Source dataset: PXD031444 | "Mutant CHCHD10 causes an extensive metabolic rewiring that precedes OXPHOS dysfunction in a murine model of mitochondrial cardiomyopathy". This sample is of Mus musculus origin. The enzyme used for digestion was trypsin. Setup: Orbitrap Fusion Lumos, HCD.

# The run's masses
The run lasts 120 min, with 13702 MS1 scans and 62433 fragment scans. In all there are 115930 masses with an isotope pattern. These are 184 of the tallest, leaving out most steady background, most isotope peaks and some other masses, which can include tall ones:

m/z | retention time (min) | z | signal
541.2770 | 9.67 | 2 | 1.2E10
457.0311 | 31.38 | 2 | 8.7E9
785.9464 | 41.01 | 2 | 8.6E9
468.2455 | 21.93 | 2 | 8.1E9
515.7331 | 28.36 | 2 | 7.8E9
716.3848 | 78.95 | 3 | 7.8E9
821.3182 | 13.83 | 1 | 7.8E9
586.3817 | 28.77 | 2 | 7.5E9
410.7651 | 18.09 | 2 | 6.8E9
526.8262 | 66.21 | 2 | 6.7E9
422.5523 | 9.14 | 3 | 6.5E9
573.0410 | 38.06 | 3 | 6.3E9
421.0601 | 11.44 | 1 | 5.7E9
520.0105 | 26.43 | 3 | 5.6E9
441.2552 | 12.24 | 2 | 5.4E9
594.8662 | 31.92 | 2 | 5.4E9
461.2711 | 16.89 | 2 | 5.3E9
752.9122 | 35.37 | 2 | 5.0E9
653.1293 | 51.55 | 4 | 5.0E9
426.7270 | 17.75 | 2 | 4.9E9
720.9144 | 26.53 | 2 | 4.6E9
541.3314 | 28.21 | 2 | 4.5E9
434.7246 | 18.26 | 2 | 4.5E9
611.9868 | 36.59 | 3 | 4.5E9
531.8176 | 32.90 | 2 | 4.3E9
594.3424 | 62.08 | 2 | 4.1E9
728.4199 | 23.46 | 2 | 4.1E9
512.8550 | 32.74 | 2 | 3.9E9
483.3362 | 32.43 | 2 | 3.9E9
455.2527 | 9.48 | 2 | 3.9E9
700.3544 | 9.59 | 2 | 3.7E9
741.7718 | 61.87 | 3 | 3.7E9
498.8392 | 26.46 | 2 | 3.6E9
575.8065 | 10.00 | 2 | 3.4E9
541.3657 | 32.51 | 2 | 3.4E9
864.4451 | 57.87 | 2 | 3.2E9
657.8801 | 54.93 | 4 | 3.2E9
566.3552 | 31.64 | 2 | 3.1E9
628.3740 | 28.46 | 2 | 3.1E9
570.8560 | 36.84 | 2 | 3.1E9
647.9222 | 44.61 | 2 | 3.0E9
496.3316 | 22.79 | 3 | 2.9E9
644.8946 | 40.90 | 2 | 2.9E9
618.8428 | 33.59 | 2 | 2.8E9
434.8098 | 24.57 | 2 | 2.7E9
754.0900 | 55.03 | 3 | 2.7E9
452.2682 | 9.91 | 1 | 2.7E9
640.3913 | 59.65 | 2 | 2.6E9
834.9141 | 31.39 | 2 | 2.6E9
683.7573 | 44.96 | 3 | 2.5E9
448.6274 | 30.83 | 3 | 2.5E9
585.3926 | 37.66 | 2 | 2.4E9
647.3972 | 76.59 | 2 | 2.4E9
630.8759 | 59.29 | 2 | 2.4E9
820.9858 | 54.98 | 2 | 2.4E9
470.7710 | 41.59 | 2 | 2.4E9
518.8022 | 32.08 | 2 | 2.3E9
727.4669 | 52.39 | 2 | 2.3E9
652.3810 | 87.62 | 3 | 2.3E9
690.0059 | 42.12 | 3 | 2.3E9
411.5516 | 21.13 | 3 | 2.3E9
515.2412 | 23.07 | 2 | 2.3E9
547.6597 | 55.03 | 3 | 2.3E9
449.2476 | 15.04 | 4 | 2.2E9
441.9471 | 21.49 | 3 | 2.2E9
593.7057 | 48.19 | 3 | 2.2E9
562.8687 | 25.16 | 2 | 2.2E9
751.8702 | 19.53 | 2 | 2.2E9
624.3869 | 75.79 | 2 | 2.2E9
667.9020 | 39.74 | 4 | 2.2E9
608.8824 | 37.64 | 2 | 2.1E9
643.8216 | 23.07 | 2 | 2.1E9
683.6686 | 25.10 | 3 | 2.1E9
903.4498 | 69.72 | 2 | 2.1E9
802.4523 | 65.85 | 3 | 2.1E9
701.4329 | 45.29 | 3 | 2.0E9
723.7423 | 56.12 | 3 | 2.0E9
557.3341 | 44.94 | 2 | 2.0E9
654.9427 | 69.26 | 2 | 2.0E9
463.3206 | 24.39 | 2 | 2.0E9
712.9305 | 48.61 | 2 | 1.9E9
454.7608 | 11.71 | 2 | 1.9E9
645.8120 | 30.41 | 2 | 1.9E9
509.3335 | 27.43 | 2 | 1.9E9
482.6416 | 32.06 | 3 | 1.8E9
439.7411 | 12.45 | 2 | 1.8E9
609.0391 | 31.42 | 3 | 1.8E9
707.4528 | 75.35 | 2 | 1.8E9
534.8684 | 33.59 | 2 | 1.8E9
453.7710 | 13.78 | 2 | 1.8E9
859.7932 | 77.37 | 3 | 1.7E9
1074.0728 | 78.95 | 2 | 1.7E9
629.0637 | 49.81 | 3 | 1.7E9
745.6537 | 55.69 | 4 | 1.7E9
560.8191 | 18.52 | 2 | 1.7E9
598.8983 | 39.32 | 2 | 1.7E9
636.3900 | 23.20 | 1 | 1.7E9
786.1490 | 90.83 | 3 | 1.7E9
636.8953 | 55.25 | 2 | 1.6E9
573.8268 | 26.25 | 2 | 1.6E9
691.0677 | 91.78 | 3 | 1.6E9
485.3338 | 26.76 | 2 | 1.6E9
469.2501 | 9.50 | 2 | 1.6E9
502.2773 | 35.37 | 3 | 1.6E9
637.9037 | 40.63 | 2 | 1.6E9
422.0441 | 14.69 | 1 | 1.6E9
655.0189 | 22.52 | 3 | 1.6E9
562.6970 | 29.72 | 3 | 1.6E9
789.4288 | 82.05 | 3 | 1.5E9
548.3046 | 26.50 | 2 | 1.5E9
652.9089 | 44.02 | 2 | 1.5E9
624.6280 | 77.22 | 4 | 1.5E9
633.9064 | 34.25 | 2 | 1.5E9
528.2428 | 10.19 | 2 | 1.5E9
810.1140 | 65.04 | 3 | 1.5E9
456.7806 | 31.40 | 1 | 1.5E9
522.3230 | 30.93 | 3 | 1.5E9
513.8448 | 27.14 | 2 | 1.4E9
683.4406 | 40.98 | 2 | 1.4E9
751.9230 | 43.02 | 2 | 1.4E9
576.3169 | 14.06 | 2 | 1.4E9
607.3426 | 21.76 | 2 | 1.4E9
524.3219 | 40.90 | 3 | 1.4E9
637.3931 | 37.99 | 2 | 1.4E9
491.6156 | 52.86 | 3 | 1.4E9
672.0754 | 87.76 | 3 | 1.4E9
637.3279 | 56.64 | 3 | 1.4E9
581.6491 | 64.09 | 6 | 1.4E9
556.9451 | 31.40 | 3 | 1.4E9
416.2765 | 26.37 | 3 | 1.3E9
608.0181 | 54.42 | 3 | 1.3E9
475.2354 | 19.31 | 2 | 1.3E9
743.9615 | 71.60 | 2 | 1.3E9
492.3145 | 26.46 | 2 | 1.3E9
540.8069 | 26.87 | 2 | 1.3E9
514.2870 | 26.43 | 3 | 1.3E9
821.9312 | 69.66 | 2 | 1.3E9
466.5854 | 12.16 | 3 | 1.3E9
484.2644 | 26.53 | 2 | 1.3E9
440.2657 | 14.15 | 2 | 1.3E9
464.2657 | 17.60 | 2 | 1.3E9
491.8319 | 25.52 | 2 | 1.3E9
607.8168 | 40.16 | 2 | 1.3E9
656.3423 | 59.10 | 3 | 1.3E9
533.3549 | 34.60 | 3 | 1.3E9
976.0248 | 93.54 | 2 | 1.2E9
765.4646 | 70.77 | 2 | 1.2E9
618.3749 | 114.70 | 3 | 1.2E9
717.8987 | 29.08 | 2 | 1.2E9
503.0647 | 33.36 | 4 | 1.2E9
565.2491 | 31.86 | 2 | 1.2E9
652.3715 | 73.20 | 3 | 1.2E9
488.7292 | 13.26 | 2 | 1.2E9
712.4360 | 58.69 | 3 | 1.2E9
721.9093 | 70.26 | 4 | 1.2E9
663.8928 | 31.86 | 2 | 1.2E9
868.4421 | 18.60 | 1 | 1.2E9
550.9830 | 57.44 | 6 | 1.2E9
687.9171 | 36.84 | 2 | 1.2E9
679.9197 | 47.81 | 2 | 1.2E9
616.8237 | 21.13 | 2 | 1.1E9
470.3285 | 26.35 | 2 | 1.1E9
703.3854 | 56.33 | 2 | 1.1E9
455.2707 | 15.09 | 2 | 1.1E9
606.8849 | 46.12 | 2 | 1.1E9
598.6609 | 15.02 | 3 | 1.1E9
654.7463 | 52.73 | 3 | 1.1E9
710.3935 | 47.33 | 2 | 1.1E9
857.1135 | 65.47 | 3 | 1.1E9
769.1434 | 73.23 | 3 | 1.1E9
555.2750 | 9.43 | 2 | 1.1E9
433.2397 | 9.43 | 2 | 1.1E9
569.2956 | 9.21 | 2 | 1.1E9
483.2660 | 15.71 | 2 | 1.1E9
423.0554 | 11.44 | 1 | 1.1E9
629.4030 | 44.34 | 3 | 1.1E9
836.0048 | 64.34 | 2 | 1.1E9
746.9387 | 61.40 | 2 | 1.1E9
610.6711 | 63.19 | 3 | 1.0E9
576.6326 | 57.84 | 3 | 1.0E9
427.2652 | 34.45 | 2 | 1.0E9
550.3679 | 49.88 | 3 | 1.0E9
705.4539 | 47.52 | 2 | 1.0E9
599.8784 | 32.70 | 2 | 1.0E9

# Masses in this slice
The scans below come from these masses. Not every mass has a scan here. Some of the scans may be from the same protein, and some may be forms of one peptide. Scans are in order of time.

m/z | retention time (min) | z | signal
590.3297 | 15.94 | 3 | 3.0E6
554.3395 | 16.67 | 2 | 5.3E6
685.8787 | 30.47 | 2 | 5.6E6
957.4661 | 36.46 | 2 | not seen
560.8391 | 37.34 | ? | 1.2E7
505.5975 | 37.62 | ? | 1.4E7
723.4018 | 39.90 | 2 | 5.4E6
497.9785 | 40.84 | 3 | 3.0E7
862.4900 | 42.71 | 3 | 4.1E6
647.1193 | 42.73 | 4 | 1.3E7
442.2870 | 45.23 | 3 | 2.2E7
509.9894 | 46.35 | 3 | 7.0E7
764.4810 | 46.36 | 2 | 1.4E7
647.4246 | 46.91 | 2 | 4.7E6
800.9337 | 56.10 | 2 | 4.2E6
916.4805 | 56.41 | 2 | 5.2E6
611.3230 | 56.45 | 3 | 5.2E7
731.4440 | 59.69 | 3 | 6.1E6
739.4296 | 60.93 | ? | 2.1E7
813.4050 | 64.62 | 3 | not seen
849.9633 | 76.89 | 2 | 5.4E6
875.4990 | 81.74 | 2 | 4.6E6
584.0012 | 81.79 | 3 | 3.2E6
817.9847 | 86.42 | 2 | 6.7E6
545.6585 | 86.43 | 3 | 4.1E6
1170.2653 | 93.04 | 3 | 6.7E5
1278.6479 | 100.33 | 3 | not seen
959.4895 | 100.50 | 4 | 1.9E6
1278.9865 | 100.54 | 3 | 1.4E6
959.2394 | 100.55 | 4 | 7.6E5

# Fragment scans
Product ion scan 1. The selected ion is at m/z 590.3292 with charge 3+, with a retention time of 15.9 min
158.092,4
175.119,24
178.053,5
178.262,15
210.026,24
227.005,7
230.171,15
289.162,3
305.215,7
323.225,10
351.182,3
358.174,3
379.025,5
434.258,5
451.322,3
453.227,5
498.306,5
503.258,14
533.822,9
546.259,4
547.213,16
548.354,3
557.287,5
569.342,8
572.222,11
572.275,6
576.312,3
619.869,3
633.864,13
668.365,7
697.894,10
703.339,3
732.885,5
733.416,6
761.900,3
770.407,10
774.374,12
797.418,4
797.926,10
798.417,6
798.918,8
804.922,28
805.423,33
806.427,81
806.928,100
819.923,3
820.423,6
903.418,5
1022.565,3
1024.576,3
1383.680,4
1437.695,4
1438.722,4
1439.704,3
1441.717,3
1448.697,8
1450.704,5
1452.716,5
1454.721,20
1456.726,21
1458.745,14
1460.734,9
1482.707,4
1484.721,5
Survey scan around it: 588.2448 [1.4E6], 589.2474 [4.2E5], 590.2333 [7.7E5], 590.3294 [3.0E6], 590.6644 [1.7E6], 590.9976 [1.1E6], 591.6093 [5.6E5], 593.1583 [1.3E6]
Proposed sequence: (tmtpro)-EK(tmtpro)EAAEQAER
How sure: 0.99
Runners-up: none in contention
Explained peaks: {"158.092": "y1-NH3", "175.119": "y1", "305.215": "cleaved tag", "358.174": "y3-NH3", "434.258": "b1", "498.306": "b3(2+)", "503.258": "y4", "533.822": "b4(2+)", "569.342": "b5(2+)", "633.864": "b6(2+)", "668.365": "y9(2+)", "697.894": "b7(2+)", "703.339": "y6", "733.416": "b8(2+)", "774.374": "y7", "797.926": "b9(2+)", "903.418": "y8"}

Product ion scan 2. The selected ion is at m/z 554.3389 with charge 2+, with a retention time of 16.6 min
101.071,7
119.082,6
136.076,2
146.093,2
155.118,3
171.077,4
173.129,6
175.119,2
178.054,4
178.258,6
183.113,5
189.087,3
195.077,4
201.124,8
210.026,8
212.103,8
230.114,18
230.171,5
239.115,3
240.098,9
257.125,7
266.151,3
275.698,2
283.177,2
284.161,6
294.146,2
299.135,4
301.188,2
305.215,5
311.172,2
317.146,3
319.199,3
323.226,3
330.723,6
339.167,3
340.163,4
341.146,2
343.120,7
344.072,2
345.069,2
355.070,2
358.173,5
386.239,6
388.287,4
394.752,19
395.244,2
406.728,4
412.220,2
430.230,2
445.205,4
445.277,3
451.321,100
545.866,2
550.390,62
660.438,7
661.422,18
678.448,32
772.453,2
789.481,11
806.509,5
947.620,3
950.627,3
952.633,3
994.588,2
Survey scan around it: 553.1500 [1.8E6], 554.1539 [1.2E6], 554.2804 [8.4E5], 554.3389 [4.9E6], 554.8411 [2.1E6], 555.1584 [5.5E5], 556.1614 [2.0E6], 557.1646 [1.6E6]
Proposed sequence: ISTQQVK(tmtpro)
How sure: 0.99
Runners-up: none in contention
Explained peaks: {"101.071": "immonium Q", "171.077": "int ST-H2O", "173.129": "a2", "183.113": "b2-H2O", "189.087": "int ST", "201.124": "b2", "212.103": "int TQ-H2O", "230.114": "int TQ", "257.125": "int QQ", "284.161": "b3-H2O", "299.135": "int STQ-H2O", "305.215": "cleaved tag", "317.146": "int STQ", "340.163": "int TQQ-H2O", "358.173": "int TQQ", "395.244": "y4-NH3(2+)", "412.220": "b4-H2O", "430.230": "b4", "445.205": "int STQQ", "445.277": "y5-H2O(2+)", "451.321": "y1", "550.390": "y2", "660.438": "y3-H2O", "661.422": "y3-NH3", "678.448": "y3", "789.481": "y4-NH3", "806.509": "y4", "994.588": "y6"}

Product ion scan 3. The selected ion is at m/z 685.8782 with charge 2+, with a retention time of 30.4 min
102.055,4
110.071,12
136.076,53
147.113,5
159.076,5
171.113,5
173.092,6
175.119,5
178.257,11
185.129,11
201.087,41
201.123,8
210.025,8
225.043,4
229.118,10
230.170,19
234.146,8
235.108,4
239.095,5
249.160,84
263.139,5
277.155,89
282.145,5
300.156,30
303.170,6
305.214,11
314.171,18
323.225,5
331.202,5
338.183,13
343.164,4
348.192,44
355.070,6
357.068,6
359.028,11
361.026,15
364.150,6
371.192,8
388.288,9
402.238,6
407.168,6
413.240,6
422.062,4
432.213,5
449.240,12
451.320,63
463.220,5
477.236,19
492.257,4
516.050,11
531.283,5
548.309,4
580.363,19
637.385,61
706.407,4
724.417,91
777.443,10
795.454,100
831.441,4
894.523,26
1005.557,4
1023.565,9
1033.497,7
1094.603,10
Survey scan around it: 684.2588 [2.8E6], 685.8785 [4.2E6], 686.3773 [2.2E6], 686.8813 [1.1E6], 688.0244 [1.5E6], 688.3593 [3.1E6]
Proposed sequence: YLAEVASGEK(tmtpro)
How sure: 0.99
Runners-up: none in contention
Explained peaks: {"102.055": "immonium E", "136.076": "immonium Y", "159.076": "int AS", "171.113": "int VA", "173.092": "int AE-CO", "185.129": "int LA", "201.087": "int AE", "201.123": "int EV-CO", "229.118": "int EV", "249.160": "a2", "277.155": "b2", "282.145": "int AEV-H2O", "300.156": "int AEV", "305.214": "cleaved tag", "314.171": "int LAE", "348.192": "b3", "371.192": "int AEVA", "413.240": "int LAEV", "449.240": "a4", "451.320": "y1", "477.236": "b4", "580.363": "y2", "637.385": "y3", "706.407": "y4-H2O", "724.417": "y4", "777.443": "y5-H2O", "795.454": "y5", "894.523": "y6", "1005.557": "y7-H2O", "1023.565": "y7", "1094.603": "y8"}

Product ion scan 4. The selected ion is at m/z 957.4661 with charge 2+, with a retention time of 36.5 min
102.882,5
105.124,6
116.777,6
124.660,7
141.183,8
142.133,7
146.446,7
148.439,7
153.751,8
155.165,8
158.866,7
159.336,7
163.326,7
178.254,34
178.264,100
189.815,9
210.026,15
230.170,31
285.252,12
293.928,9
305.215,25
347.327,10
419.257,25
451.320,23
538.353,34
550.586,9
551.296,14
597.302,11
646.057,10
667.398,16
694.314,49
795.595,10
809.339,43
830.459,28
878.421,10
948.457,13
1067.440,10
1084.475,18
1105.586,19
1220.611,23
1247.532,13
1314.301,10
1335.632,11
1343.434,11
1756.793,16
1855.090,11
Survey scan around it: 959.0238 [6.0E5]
Proposed sequence: (tmtpro)-NC(cam)N(deam)DFQYESK(tmtpro)
How sure: 0.99
Runners-up: none in contention
Explained peaks: {"305.215": "cleaved tag", "419.257": "b1", "451.320": "y1", "538.353": "y2", "551.296": "a2", "667.398": "y3", "694.314": "b3", "809.339": "b4", "830.459": "y4", "948.457": "precursor-H2O(2+)", "1067.440": "b6-NH3", "1084.475": "b6", "1105.586": "y6", "1220.611": "y7", "1247.532": "b7", "1335.632": "y8"}

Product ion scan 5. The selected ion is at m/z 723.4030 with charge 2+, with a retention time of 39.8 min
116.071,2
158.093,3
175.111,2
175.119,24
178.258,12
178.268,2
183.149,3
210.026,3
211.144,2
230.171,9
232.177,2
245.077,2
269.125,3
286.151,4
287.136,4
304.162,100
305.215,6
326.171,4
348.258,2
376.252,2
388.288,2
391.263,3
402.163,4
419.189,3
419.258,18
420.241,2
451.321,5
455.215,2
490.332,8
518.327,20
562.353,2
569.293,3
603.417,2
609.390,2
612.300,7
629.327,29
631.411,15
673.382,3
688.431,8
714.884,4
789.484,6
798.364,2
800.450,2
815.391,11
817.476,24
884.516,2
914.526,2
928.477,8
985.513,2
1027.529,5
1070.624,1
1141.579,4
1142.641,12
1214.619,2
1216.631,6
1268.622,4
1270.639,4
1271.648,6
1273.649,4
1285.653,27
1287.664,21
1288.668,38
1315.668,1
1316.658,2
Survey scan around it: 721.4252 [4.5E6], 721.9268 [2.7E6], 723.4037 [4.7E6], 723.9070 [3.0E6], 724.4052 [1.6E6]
Proposed sequence: no confident match

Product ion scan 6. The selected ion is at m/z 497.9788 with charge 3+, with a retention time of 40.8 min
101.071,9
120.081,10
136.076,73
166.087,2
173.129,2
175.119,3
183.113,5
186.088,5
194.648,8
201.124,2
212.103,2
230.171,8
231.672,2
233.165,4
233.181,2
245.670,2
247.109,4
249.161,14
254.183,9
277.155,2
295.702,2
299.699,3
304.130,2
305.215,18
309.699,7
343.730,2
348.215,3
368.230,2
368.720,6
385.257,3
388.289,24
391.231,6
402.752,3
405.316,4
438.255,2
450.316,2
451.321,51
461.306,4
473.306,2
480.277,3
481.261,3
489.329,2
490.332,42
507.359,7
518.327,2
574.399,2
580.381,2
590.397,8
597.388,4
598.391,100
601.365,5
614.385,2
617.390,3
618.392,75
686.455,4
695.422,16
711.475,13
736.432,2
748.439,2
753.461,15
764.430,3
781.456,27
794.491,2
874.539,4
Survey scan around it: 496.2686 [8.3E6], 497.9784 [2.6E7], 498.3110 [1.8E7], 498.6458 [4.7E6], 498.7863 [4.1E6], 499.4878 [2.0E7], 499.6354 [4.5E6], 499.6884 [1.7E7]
Proposed sequence: K(tmtpro)GQYIFK(tmtpro)
How sure: 0.45
Runners-up: (tmtpro)-KGQYIFK(tmtpro) 0.20
Positional isomers that this scan does not fully resolve.
Explained peaks for the leading candidate: {"101.071": "immonium Q", "120.081": "immonium F", "136.076": "immonium Y", "186.088": "int GQ", "245.670": "b2(2+)", "249.161": "int YI-CO", "277.155": "int YI", "299.699": "y2(2+)", "305.215": "cleaved tag", "309.699": "b3(2+)", "391.231": "b4(2+)", "405.316": "a1", "451.321": "y1", "473.306": "b2-NH3", "490.332": "b2", "580.381": "y2-H2O", "590.397": "a3", "598.391": "y2", "601.365": "b3-NH3", "618.392": "b3", "711.475": "y3", "753.461": "a4", "764.430": "b4-NH3", "781.456": "b4", "874.539": "y4"}

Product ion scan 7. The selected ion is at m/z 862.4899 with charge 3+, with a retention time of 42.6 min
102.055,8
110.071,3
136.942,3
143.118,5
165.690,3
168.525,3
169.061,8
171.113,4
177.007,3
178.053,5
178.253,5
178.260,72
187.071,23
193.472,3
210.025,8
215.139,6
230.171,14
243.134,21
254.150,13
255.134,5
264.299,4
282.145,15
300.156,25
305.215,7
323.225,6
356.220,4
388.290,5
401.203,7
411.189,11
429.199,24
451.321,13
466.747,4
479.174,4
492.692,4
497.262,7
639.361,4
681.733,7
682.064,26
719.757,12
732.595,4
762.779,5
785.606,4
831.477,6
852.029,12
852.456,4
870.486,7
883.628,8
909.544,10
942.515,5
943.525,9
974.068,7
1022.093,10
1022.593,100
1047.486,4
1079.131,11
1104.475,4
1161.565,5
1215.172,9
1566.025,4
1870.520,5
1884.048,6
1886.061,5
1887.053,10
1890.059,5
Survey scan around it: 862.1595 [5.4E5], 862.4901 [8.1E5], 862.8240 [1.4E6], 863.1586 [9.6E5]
Proposed sequence: EGLELPEDEEEK(tmtpro)K(tmtpro)K(tmtpro)
How sure: 0.99
Runners-up: none in contention
Explained peaks: {"102.055": "a1", "143.118": "int GL-CO", "169.061": "b2-H2O", "171.113": "int GL", "187.071": "b2", "215.139": "int LE-CO", "243.134": "int LE", "282.145": "b3-H2O", "300.156": "b3", "305.215": "cleaved tag", "356.220": "int LEL", "401.203": "a4", "411.189": "b4-H2O", "429.199": "b4", "451.321": "y1", "762.779": "y11(3+)", "852.029": "y6(2+)", "883.628": "y2", "909.544": "y7(2+)", "974.068": "y8(2+)", "1022.593": "y9(2+)", "1079.131": "y10(2+)"}

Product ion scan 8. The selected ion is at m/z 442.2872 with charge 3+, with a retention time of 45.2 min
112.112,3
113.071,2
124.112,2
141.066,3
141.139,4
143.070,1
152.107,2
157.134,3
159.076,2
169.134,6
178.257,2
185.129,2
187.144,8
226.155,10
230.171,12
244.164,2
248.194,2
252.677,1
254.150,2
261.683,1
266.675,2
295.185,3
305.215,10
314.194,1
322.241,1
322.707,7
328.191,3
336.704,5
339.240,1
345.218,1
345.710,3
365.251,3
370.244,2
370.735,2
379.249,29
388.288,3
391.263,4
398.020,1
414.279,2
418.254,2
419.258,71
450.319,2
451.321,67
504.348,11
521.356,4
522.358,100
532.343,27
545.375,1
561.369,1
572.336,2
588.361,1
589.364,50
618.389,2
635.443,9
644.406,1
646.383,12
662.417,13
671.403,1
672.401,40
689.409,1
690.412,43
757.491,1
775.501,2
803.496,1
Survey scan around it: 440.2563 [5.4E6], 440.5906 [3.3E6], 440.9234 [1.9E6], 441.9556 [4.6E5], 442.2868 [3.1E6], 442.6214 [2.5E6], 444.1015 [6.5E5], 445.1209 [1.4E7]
Proposed sequence: (tmtpro)-NLGTIAK(tmtpro)
How sure: 0.99
Runners-up: none in contention
Explained peaks: {"141.066": "int GT-H2O", "157.134": "int IA-CO", "159.076": "int GT", "185.129": "int IA", "261.683": "y2(2+)", "305.215": "cleaved tag", "391.263": "a1", "419.258": "b1", "451.321": "y1", "504.348": "a2", "522.358": "y2", "532.343": "b2", "561.369": "a3", "572.336": "b3-NH3", "589.364": "b3", "635.443": "y3", "662.417": "a4", "672.401": "b4-H2O", "690.412": "b4", "775.501": "y5-H2O", "803.496": "b5"}

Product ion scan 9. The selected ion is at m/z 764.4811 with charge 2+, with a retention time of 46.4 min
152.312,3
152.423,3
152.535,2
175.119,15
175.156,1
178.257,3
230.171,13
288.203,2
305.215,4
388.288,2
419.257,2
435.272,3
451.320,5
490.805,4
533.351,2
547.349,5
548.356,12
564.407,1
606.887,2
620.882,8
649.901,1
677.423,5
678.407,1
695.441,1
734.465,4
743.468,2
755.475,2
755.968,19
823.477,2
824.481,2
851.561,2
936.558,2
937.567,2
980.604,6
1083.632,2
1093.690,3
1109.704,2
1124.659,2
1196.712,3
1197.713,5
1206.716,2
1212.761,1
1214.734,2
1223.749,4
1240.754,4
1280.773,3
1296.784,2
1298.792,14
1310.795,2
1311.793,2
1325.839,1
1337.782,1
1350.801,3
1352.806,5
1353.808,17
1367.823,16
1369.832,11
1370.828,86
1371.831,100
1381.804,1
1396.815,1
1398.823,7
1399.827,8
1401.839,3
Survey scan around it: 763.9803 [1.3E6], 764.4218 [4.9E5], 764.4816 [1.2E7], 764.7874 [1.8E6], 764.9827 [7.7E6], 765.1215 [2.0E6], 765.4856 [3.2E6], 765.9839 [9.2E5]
Proposed sequence: (tmtpro)-NK(tmtpro)EIFLR
How sure: 0.99
Runners-up: none in contention
Explained peaks: {"175.119": "y1", "288.203": "y2", "305.215": "cleaved tag", "419.257": "b1", "435.272": "y3", "547.349": "b4(2+)", "548.356": "y4", "620.882": "b5(2+)", "677.423": "b6(2+)", "755.475": "precursor-H2O(2+)", "755.968": "precursor-NH3(2+)", "851.561": "b2", "980.604": "b3", "1093.690": "b4", "1109.704": "y6", "1212.761": "a5", "1240.754": "b5"}

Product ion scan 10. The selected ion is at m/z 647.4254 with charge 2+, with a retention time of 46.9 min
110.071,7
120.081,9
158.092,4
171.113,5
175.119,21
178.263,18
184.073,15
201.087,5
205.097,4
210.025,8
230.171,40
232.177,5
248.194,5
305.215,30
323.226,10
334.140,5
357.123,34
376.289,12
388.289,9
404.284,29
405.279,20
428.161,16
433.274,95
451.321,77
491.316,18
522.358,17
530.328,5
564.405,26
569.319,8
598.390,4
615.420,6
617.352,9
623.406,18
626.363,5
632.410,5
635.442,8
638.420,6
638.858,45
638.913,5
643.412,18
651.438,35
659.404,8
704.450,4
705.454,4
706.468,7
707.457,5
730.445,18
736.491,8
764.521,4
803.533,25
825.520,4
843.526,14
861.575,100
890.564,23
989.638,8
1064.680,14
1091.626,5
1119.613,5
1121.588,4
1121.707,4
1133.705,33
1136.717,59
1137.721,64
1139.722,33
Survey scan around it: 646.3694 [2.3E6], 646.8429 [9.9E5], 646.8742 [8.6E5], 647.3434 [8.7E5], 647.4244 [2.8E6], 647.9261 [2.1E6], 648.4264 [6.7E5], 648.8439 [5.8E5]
Proposed sequence: (tmtpro)-VSPAALK(tmtpro)
How sure: 0.99
Runners-up: none in contention
Explained peaks: {"305.215": "cleaved tag", "376.289": "a1", "404.284": "b1", "451.321": "y1", "491.316": "b2", "564.405": "y2", "635.442": "y3", "638.420": "precursor-H2O(2+)", "638.913": "precursor-NH3(2+)", "659.404": "b4", "730.445": "b5", "803.533": "y5", "825.520": "b6-H2O", "843.526": "b6", "890.564": "y6"}

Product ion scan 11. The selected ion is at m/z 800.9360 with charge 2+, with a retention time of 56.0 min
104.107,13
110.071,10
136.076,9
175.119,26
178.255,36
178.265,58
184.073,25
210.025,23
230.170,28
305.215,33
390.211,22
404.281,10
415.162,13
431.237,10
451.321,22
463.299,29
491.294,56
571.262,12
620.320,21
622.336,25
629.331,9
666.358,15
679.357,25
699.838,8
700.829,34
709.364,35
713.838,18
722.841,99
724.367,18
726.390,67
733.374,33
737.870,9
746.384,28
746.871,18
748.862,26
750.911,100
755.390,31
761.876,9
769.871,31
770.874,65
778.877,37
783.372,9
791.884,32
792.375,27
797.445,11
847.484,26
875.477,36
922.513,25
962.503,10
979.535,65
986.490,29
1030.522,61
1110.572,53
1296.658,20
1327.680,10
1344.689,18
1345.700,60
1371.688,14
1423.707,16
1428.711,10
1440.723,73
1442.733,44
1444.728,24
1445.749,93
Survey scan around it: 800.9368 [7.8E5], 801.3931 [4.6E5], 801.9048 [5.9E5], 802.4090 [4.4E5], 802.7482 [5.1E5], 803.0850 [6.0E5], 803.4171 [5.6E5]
Proposed sequence: (tmtpro)-WMGPVPPTANAR
How sure: 0.99
Runners-up: none in contention
Explained peaks: {"175.119": "y1", "305.215": "cleaved tag", "431.237": "y4", "463.299": "a1", "491.294": "b1", "622.336": "b2", "629.331": "y6", "679.357": "b3", "709.364": "y7-NH3", "726.390": "y7", "847.484": "a5", "875.477": "b5", "922.513": "y9", "962.503": "y10-NH3", "979.535": "y10", "1110.572": "y11"}

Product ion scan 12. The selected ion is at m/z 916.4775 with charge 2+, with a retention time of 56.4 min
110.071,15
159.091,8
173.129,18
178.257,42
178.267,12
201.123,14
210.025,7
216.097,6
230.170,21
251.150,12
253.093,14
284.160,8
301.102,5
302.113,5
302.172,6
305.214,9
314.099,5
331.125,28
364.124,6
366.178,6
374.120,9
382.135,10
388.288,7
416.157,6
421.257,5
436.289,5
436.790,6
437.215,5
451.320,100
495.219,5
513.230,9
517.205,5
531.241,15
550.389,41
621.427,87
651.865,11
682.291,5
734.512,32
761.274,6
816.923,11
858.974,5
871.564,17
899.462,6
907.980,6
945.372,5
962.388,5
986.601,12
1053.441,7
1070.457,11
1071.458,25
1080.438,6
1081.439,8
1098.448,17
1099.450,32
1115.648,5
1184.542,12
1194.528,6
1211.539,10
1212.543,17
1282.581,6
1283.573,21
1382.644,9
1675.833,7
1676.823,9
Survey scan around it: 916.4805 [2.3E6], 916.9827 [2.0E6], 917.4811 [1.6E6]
Proposed sequence: SLTNDWEDHLAVK(tmtpro)
How sure: 0.99
Runners-up: none in contention
Explained peaks: {"110.071": "immonium H", "159.091": "immonium W", "173.129": "a2", "201.123": "b2", "216.097": "int TN", "251.150": "int HL", "253.093": "int DH", "284.160": "b3-H2O", "302.113": "int DW", "302.172": "b3", "305.214": "cleaved tag", "331.125": "int TND", "364.124": "int EDH-H2O", "366.178": "int DHL", "382.135": "int EDH", "416.157": "int NDW", "421.257": "int HLAV", "437.215": "int DHLA", "451.320": "y1", "495.219": "int EDHL", "513.230": "b5-H2O", "517.205": "int TNDW", "531.241": "b5", "550.389": "y2", "621.427": "y3", "734.512": "y4", "871.564": "y5", "907.980": "precursor-NH3(2+)", "986.601": "y6", "1070.457": "a9", "1080.438": "b9-H2O", "1081.439": "b9-NH3", "1098.448": "b9", "1115.648": "y7", "1211.539": "b10", "1282.581": "b11"}

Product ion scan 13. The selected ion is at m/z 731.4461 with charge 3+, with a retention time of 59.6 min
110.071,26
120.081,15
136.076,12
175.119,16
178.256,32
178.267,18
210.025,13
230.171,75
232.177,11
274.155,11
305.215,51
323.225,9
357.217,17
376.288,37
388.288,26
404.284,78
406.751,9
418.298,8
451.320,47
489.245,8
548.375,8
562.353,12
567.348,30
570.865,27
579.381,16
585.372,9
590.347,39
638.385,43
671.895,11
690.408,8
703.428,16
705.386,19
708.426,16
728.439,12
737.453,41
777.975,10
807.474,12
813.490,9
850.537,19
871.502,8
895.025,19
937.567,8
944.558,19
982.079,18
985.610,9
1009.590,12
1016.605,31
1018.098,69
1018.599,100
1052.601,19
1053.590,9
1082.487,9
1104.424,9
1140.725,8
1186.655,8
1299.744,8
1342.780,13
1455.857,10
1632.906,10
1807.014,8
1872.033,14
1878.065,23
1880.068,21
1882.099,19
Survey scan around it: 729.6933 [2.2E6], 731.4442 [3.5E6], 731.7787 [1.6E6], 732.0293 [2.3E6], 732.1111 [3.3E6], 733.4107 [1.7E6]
Proposed sequence: (tmtpro)-VYAVLSDK(tmtpro)EQK(tmtpro)
How sure: 0.99
Runners-up: none in contention
Explained peaks: {"136.076": "immonium Y", "305.215": "cleaved tag", "376.288": "a1", "404.284": "b1", "451.320": "y1", "562.353": "y2-NH3", "567.348": "b2", "570.865": "y4(2+)", "579.381": "y2", "638.385": "b3", "671.895": "y6(2+)", "690.408": "y3-H2O", "708.426": "y3", "728.439": "y7(2+)", "737.453": "b4", "777.975": "y8(2+)", "807.474": "b9(2+)", "813.490": "y9(2+)", "850.537": "b5", "871.502": "b10(2+)", "895.025": "y10(2+)", "937.567": "b6", "1052.601": "b7", "1140.725": "y4", "1342.780": "y6", "1455.857": "y7"}

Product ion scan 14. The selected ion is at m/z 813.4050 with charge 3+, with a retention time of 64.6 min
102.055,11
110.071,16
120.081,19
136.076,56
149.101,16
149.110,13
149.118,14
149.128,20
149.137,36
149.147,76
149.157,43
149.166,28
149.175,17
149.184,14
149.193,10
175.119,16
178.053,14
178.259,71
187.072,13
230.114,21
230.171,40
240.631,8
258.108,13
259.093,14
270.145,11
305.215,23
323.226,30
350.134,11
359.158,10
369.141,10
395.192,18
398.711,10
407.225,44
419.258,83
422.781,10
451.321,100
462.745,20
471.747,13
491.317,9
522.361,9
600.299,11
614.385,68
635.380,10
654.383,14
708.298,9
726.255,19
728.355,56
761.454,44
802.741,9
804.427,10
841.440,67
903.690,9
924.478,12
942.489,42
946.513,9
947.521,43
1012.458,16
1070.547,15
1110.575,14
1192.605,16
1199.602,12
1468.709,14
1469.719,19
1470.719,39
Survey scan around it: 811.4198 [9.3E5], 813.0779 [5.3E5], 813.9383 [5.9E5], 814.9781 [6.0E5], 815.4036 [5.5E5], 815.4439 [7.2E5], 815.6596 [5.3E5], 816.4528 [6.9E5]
Proposed sequence: (tmtpro)-NPDD(-h2o)ITQEEYGEFYK(tmtpro)
How sure: 0.45
Runners-up: (tmtpro)-NPD(-h2o)DITQEEYGEFYK(tmtpro) 0.45
Positional isomers that this scan does not fully resolve.
Explained peaks for the leading candidate: {"102.055": "immonium E", "120.081": "immonium F", "136.076": "immonium Y", "305.215": "cleaved tag", "350.134": "int EYG", "359.158": "int TQE", "419.258": "b1", "451.321": "y1", "614.385": "y2", "728.355": "b4", "761.454": "y3", "841.440": "b5", "924.478": "b6-H2O", "942.489": "b6", "947.521": "y5", "1070.547": "b7", "1110.575": "y6"}

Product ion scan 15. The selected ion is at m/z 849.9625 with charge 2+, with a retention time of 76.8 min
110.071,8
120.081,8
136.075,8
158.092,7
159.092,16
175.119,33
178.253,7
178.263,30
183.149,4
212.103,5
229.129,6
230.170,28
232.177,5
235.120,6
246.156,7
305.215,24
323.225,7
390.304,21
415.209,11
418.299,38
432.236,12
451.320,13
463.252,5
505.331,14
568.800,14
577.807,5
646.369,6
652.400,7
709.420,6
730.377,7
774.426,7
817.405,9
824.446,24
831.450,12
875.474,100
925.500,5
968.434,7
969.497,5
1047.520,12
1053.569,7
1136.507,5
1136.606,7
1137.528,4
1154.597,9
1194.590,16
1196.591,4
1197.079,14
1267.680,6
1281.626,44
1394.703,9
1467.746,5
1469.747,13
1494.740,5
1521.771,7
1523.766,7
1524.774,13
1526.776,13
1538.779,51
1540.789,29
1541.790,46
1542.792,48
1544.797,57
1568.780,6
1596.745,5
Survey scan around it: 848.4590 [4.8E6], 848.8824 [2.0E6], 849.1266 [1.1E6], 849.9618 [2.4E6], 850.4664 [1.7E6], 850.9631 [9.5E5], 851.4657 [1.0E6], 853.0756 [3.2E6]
Proposed sequence: (tmtpro)-LSFGDTQTIWAR
How sure: 0.99
Runners-up: none in contention
Explained peaks: {"120.081": "immonium F", "158.092": "y1-NH3", "159.092": "immonium W", "175.119": "y1", "229.129": "y2-NH3", "246.156": "y2", "305.215": "cleaved tag", "390.304": "a1", "415.209": "y3-NH3", "418.299": "b1", "432.236": "y3", "505.331": "b2", "646.369": "y5", "652.400": "b3", "709.420": "b4", "774.426": "y6", "824.446": "b5", "875.474": "y7", "925.500": "b6", "1047.520": "y9", "1154.597": "b8", "1194.590": "y10", "1267.680": "b9", "1281.626": "y11"}

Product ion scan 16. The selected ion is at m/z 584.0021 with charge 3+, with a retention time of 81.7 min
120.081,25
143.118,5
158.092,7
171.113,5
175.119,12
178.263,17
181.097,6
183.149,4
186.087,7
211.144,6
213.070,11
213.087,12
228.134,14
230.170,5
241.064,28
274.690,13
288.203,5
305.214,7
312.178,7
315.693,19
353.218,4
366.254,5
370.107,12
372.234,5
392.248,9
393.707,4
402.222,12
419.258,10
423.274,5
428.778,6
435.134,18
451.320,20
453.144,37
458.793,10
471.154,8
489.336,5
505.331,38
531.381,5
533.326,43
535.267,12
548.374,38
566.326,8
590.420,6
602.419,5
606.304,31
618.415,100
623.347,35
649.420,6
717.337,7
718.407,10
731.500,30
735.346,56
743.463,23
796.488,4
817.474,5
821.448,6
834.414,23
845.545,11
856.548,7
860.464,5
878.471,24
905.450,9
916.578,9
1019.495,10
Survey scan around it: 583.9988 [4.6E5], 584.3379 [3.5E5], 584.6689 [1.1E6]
Proposed sequence: (tmtpro)-SLLINAVEASC(cam)IR
How sure: 0.99
Runners-up: none in contention
Explained peaks: {"158.092": "y1-NH3", "175.119": "y1", "288.203": "y2", "305.214": "cleaved tag", "392.248": "b1", "505.331": "b2", "535.267": "y4", "590.420": "a3", "606.304": "y5", "618.415": "b3", "717.337": "y6-H2O", "731.500": "b4", "735.346": "y6", "834.414": "y7", "845.545": "b5", "905.450": "y8", "916.578": "b6", "1019.495": "y9"}

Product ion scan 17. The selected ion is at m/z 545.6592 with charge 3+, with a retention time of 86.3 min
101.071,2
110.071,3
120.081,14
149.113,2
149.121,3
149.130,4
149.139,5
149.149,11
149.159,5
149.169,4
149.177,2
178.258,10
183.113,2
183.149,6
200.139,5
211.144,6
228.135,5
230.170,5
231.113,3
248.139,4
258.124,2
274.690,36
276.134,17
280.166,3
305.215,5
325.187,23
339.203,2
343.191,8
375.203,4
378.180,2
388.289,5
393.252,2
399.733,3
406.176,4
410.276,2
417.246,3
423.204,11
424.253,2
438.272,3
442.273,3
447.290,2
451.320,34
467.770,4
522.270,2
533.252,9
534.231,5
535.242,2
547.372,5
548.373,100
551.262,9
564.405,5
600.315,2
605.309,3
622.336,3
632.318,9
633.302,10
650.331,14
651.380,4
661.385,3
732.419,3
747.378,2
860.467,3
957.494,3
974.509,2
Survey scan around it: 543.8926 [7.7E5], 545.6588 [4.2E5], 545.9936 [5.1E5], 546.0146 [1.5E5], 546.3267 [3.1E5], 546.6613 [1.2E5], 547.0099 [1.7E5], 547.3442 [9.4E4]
Proposed sequence: QFFQVPLNIPK(tmtpro)
How sure: 0.99
Runners-up: none in contention
Explained peaks: {"101.071": "a1", "120.081": "immonium F", "183.149": "int PL-CO", "200.139": "int QV-CO", "211.144": "int PL", "228.135": "int QV", "248.139": "a2", "258.124": "b2-H2O", "274.690": "y2(2+)", "276.134": "b2", "305.215": "cleaved tag", "325.187": "int QVP", "375.203": "int FQV", "406.176": "b3-NH3", "423.204": "b3", "424.253": "int VPLN", "438.272": "int QVPL", "451.320": "y1", "522.270": "int FFQV", "533.252": "b4-H2O", "534.231": "b4-NH3", "548.373": "y2", "551.262": "b4", "622.336": "a5", "632.318": "b5-H2O", "633.302": "b5-NH3", "650.331": "b5", "747.378": "b6", "860.467": "b7", "974.509": "b8"}

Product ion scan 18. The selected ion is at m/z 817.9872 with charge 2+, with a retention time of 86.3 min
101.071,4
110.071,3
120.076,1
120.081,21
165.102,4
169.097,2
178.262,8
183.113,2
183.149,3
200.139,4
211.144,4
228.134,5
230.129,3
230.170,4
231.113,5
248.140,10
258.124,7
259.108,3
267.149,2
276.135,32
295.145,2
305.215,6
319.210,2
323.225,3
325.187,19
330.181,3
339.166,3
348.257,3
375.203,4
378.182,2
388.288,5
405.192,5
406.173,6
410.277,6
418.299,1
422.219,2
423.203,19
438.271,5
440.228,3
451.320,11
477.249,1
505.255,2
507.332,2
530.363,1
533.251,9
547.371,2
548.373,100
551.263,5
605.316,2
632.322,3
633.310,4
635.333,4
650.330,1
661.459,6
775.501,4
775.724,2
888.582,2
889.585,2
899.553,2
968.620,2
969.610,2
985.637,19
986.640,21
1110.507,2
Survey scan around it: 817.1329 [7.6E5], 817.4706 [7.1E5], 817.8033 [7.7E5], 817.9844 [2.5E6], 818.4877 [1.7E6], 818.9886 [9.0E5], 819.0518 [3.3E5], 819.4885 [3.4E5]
The same neutral mass as scan 17, at another charge and at about the same time. Shared peaks include that scan's b2, b3, b4, b5, y1 and y2.
Proposed sequence: QFFQVPLNIPK(tmtpro)
How sure: 0.99
Runners-up: none in contention
Explained peaks: {"101.071": "a1", "120.081": "immonium F", "183.149": "int PL-CO", "200.139": "int QV-CO", "211.144": "int PL", "228.134": "int QV", "248.140": "a2", "258.124": "b2-H2O", "259.108": "b2-NH3", "267.149": "int FF-CO", "276.135": "b2", "295.145": "int FF", "305.215": "cleaved tag", "325.187": "int QVP", "375.203": "int FQV", "405.192": "b3-H2O", "406.173": "b3-NH3", "423.203": "b3", "438.271": "int QVPL", "451.320": "y1", "530.363": "y2-H2O", "533.251": "b4-H2O", "548.373": "y2", "551.263": "b4", "632.322": "b5-H2O", "633.310": "b5-NH3", "650.330": "b5", "661.459": "y3", "775.501": "y4", "888.582": "y5", "968.620": "y6-NH3", "985.637": "y6", "986.640": "y6 13C"}

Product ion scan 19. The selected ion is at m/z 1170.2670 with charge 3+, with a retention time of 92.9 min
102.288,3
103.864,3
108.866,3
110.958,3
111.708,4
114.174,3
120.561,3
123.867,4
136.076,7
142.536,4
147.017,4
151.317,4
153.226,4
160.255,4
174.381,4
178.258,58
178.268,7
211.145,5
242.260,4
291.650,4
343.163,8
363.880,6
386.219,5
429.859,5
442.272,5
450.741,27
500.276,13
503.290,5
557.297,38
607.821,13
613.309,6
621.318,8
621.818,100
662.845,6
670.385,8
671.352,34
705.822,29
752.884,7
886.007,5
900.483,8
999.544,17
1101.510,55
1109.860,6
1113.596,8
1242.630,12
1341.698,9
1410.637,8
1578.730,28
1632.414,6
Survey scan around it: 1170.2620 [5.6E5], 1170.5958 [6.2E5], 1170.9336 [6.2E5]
Proposed sequence: (tmtpro)-HLDTEVNEVYISLLPAPPDPEEEEEIAR
How sure: 0.90
Runners-up: none in contention
Explained peaks: {"136.076": "immonium Y", "211.145": "int LP", "343.163": "int EVN", "386.219": "b4(2+)", "442.272": "b1", "450.741": "b5(2+)", "500.276": "b6(2+)", "557.297": "b7(2+)", "613.309": "b8-NH3(2+)", "621.818": "b8(2+)", "662.845": "b9-NH3(2+)", "670.385": "b3", "671.352": "b9(2+)", "705.822": "y12(2+)", "752.884": "b10(2+)", "900.483": "b5", "999.544": "b6", "1101.510": "y9", "1113.596": "b7", "1242.630": "b8", "1341.698": "b9", "1410.637": "y12", "1578.730": "y14"}

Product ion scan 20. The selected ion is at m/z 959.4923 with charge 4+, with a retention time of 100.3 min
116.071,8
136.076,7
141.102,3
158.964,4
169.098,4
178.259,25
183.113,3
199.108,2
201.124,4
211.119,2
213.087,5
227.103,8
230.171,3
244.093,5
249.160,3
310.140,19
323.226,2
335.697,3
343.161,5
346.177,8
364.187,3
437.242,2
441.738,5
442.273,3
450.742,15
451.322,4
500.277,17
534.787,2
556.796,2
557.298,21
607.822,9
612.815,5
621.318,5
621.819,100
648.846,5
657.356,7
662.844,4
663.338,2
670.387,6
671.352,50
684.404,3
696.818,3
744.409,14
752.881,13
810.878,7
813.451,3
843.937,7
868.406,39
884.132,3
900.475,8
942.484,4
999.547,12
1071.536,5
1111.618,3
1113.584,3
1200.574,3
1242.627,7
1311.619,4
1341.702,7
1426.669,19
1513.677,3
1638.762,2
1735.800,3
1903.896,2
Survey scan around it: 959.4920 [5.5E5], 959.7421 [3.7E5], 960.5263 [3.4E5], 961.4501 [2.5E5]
Proposed sequence: (tmtpro)-HLDTEVNEVYISLLPAPPDPEEEEEIARVEP isolated at M+1
How sure: 0.99
Runners-up: none in contention
Explained peaks: {"116.071": "y1", "136.076": "immonium Y", "141.102": "int PA-CO", "169.098": "int PA", "183.113": "int IS-H2O", "201.124": "int IS", "213.087": "int PD", "227.103": "y2-H2O", "244.093": "int NE", "310.140": "int PPD", "335.697": "b3(2+)", "343.161": "int EVN", "346.177": "int YIS-H2O", "364.187": "int YIS", "441.738": "b5-H2O(2+)", "442.273": "b1", "450.742": "b5(2+)", "500.277": "y4", "557.298": "b7(2+)", "612.815": "b8-H2O(2+)", "621.819": "b8(2+)", "662.844": "b9-NH3(2+)", "670.387": "b3", "671.352": "b9(2+)", "684.404": "y6", "752.881": "b10(2+)", "810.878": "y14-H2O(2+)", "813.451": "y7", "843.937": "b12-H2O(2+)", "868.406": "y15(2+)", "900.475": "b5", "942.484": "y8", "999.547": "b6", "1071.536": "y9", "1113.584": "b7", "1200.574": "y10", "1242.627": "b8", "1311.619": "y11-H2O", "1341.702": "b9", "1426.669": "y12", "1638.762": "y14", "1735.800": "y15", "1903.896": "y17"}

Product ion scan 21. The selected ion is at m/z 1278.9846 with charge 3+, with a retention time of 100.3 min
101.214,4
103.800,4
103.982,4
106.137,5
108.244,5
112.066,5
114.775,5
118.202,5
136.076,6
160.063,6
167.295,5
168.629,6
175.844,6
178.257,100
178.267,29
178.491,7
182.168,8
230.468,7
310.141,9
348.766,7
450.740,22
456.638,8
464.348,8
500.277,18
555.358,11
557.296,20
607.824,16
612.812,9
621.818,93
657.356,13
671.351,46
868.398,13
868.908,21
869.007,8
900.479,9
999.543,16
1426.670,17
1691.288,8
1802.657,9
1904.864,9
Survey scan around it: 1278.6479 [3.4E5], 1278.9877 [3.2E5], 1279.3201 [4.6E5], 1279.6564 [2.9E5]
Proposed sequence: (tmtpro)-HLDTEVNEVYISLLPAPPDPEEEEEIARVEP isolated at M+1
How sure: 0.90
Runners-up: none in contention
Explained peaks: {"136.076": "immonium Y", "310.141": "int PPD", "450.740": "b5(2+)", "500.277": "y4", "555.358": "b2", "557.296": "b7(2+)", "612.812": "b8-H2O(2+)", "621.818": "b8(2+)", "671.351": "b9(2+)", "868.398": "y15(2+)", "900.479": "b5", "999.543": "b6", "1426.670": "y12"}

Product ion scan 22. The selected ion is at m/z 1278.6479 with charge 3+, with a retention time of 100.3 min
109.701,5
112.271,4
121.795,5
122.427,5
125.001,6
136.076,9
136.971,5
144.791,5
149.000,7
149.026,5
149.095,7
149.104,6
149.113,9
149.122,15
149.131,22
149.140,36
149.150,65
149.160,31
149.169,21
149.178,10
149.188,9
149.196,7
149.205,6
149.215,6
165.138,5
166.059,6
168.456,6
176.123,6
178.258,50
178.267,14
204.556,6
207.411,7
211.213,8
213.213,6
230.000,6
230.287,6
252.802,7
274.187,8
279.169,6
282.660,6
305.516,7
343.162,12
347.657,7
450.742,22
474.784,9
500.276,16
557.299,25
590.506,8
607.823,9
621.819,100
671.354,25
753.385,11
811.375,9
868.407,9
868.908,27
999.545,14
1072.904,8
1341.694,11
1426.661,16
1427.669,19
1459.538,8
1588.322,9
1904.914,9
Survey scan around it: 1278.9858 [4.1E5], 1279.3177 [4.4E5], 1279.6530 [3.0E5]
Compared with scan 19, this peptide measures about 325.14 Da heavier. The peaks in common include scan 19's b5(2+), b6, b7(2+), b8(2+), b9 and b9(2+). Shifted by that mass, divided by the ion's charge: that scan's y9 to 1426.661 (y12 here), y12(2+) to 868.407 (y15(2+) here).
Proposed sequence: (tmtpro)-HLDTEVNEVYISLLPAPPDPEEEEEIARVEP
How sure: 0.90
Runners-up: none in contention
Explained peaks: {"136.076": "immonium Y", "343.162": "int EVN", "450.742": "b5(2+)", "557.299": "b7(2+)", "621.819": "b8(2+)", "671.354": "b9(2+)", "868.407": "y15(2+)", "999.545": "b6", "1341.694": "b9", "1426.661": "y12", "1427.669": "y12 13C"}

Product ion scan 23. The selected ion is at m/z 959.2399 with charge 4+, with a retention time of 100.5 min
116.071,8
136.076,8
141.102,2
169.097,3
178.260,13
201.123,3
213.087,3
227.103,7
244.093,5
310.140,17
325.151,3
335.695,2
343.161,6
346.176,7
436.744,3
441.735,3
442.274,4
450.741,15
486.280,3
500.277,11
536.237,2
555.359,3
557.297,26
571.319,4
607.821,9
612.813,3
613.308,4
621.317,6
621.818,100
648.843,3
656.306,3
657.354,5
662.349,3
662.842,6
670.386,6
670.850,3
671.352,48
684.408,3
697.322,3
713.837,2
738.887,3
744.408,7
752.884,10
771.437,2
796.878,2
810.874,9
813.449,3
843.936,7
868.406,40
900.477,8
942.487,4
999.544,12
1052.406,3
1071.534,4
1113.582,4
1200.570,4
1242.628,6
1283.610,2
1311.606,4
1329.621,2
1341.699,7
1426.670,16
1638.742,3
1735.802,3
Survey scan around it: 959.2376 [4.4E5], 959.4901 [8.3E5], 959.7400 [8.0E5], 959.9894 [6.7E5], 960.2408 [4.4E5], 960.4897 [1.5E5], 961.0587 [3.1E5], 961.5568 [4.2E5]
The same neutral mass as scan 22, in a different charge state and at about the same time. The peaks in common include scan 22's b5(2+), b6, b7(2+), b8(2+), b9, b9(2+), y12 and y15(2+).
Proposed sequence: (tmtpro)-HLDTEVNEVYISLLPAPPDPEEEEEIARVEP
How sure: 0.99
Runners-up: none in contention
Explained peaks: {"116.071": "y1", "136.076": "immonium Y", "141.102": "int PA-CO", "169.097": "int PA", "201.123": "int IS", "213.087": "int PD", "227.103": "y2-H2O", "244.093": "int NE", "310.140": "int PPD", "325.151": "int EVN-H2O", "335.695": "b3(2+)", "343.161": "int EVN", "441.735": "b5-H2O(2+)", "442.274": "b1", "450.741": "b5(2+)", "536.237": "int PPDPE", "555.359": "b2", "557.297": "b7(2+)", "571.319": "y5", "612.813": "b8-H2O(2+)", "613.308": "b8-NH3(2+)", "621.818": "b8(2+)", "656.306": "y11-H2O(2+)", "662.349": "b9-H2O(2+)", "662.842": "b9-NH3(2+)", "670.386": "b3", "671.352": "b9(2+)", "684.408": "y6", "713.837": "y12(2+)", "752.884": "b10(2+)", "771.437": "b4", "810.874": "y14-H2O(2+)", "813.449": "y7", "843.936": "b12-H2O(2+)", "868.406": "y15(2+)", "900.477": "b5", "942.487": "y8", "999.544": "b6", "1071.534": "y9", "1113.582": "b7", "1200.570": "y10", "1242.628": "b8", "1311.606": "y11-H2O", "1329.621": "y11", "1341.699": "b9", "1426.670": "y12", "1638.742": "y14", "1735.802": "y15"}

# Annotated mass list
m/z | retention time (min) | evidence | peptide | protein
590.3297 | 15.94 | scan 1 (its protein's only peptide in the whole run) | (tmtpro)-EK(tmtpro)EAAEQAER | Smarce1 (rests on one peptide)
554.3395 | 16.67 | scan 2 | ISTQQVK(tmtpro) | Gstk1
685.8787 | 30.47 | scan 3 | YLAEVASGEK(tmtpro) | Ywhah
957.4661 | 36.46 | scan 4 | (tmtpro)-NC(cam)N(deam)DFQYESK(tmtpro) | Ywhah
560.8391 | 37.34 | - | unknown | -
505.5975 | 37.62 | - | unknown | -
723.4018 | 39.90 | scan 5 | unknown | -
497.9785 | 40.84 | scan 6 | K(tmtpro)GQYIFK(tmtpro) (only a guess) | Gstk1, if the peptide is right
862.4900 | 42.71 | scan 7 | EGLELPEDEEEK(tmtpro)K(tmtpro)K(tmtpro) | Hsp90ab1 (or a close relative)
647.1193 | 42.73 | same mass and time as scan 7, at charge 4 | EGLELPEDEEEK(tmtpro)K(tmtpro)K(tmtpro) | Hsp90ab1 (or a close relative)
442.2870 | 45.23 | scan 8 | (tmtpro)-NLGTIAK(tmtpro) | Hsp90ab1 (or a close relative)
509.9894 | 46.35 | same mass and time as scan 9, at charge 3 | (tmtpro)-NK(tmtpro)EIFLR | Hsp90ab1 (or a close relative)
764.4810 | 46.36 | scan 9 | (tmtpro)-NK(tmtpro)EIFLR | Hsp90ab1 (or a close relative)
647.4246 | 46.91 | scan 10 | (tmtpro)-VSPAALK(tmtpro) | Pycr2
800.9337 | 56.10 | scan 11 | (tmtpro)-WMGPVPPTANAR | Gstk1
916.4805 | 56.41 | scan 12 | SLTNDWEDHLAVK(tmtpro) | Hsp90ab1
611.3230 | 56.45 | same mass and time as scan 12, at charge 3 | SLTNDWEDHLAVK(tmtpro) | Hsp90ab1
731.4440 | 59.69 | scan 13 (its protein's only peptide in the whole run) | (tmtpro)-VYAVLSDK(tmtpro)EQK(tmtpro) | Dnajc9 (rests on one peptide)
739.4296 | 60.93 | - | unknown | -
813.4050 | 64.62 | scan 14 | (tmtpro)-NPDD(-h2o)ITQEEYGEFYK(tmtpro) (site uncertain) | Hsp90ab1
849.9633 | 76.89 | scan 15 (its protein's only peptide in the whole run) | (tmtpro)-LSFGDTQTIWAR | Dip2a (rests on one peptide)
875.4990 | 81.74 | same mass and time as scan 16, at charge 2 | (tmtpro)-SLLINAVEASC(cam)IR | Pycr2 (or a close relative)
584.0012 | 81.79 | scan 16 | (tmtpro)-SLLINAVEASC(cam)IR | Pycr2 (or a close relative)
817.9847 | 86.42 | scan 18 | QFFQVPLNIPK(tmtpro) | Gstk1
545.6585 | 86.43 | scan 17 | QFFQVPLNIPK(tmtpro) | Gstk1
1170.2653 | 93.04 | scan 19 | (tmtpro)-HLDTEVNEVYISLLPAPPDPEEEEEIAR | Hspb2
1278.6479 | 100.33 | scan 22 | (tmtpro)-HLDTEVNEVYISLLPAPPDPEEEEEIARVEP | Hspb2
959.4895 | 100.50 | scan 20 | (tmtpro)-HLDTEVNEVYISLLPAPPDPEEEEEIARVEP isolated at M+1 | Hspb2
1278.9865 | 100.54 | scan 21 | (tmtpro)-HLDTEVNEVYISLLPAPPDPEEEEEIARVEP isolated at M+1 | Hspb2
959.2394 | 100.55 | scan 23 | (tmtpro)-HLDTEVNEVYISLLPAPPDPEEEEEIARVEP | Hspb2

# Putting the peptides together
- Scans 2, 11, 17 and 18: 3 peptides of Glutathione S-transferase kappa 1 (Gstk1, Q9DCM2). These scans cover residues 75-85, 159-165 and 214-225 of its 226 residues. Scan 6 may belong here too.
- Scans 3 and 4: 2 peptides of 14-3-3 protein eta (Ywhah, P68510). These scans cover residues 111-120 and 133-142 of its 246 residues.
- Scans 7, 8, 9, 12 and 14: 5 peptides of Heat shock protein HSP 90-beta (Hsp90ab1, P11499). These scans cover residues 35-41, 101-107, 292-319 and 539-552 of its 724 residues. 3 of the peptides could also come from a close relative.
- Scans 10 and 16: 2 peptides of Pyrroline-5-carboxylate reductase 2 (Pycr2, Q922Q4). These scans cover residues 252-264 and 277-283 of its 320 residues. 1 of the peptides could also come from a close relative.
- Scans 19, 20, 21, 22 and 23: 2 peptides of Heat shock protein beta-2 (Hspb2, Q99PR8). These scans cover residues 152-182 of its 182 residues.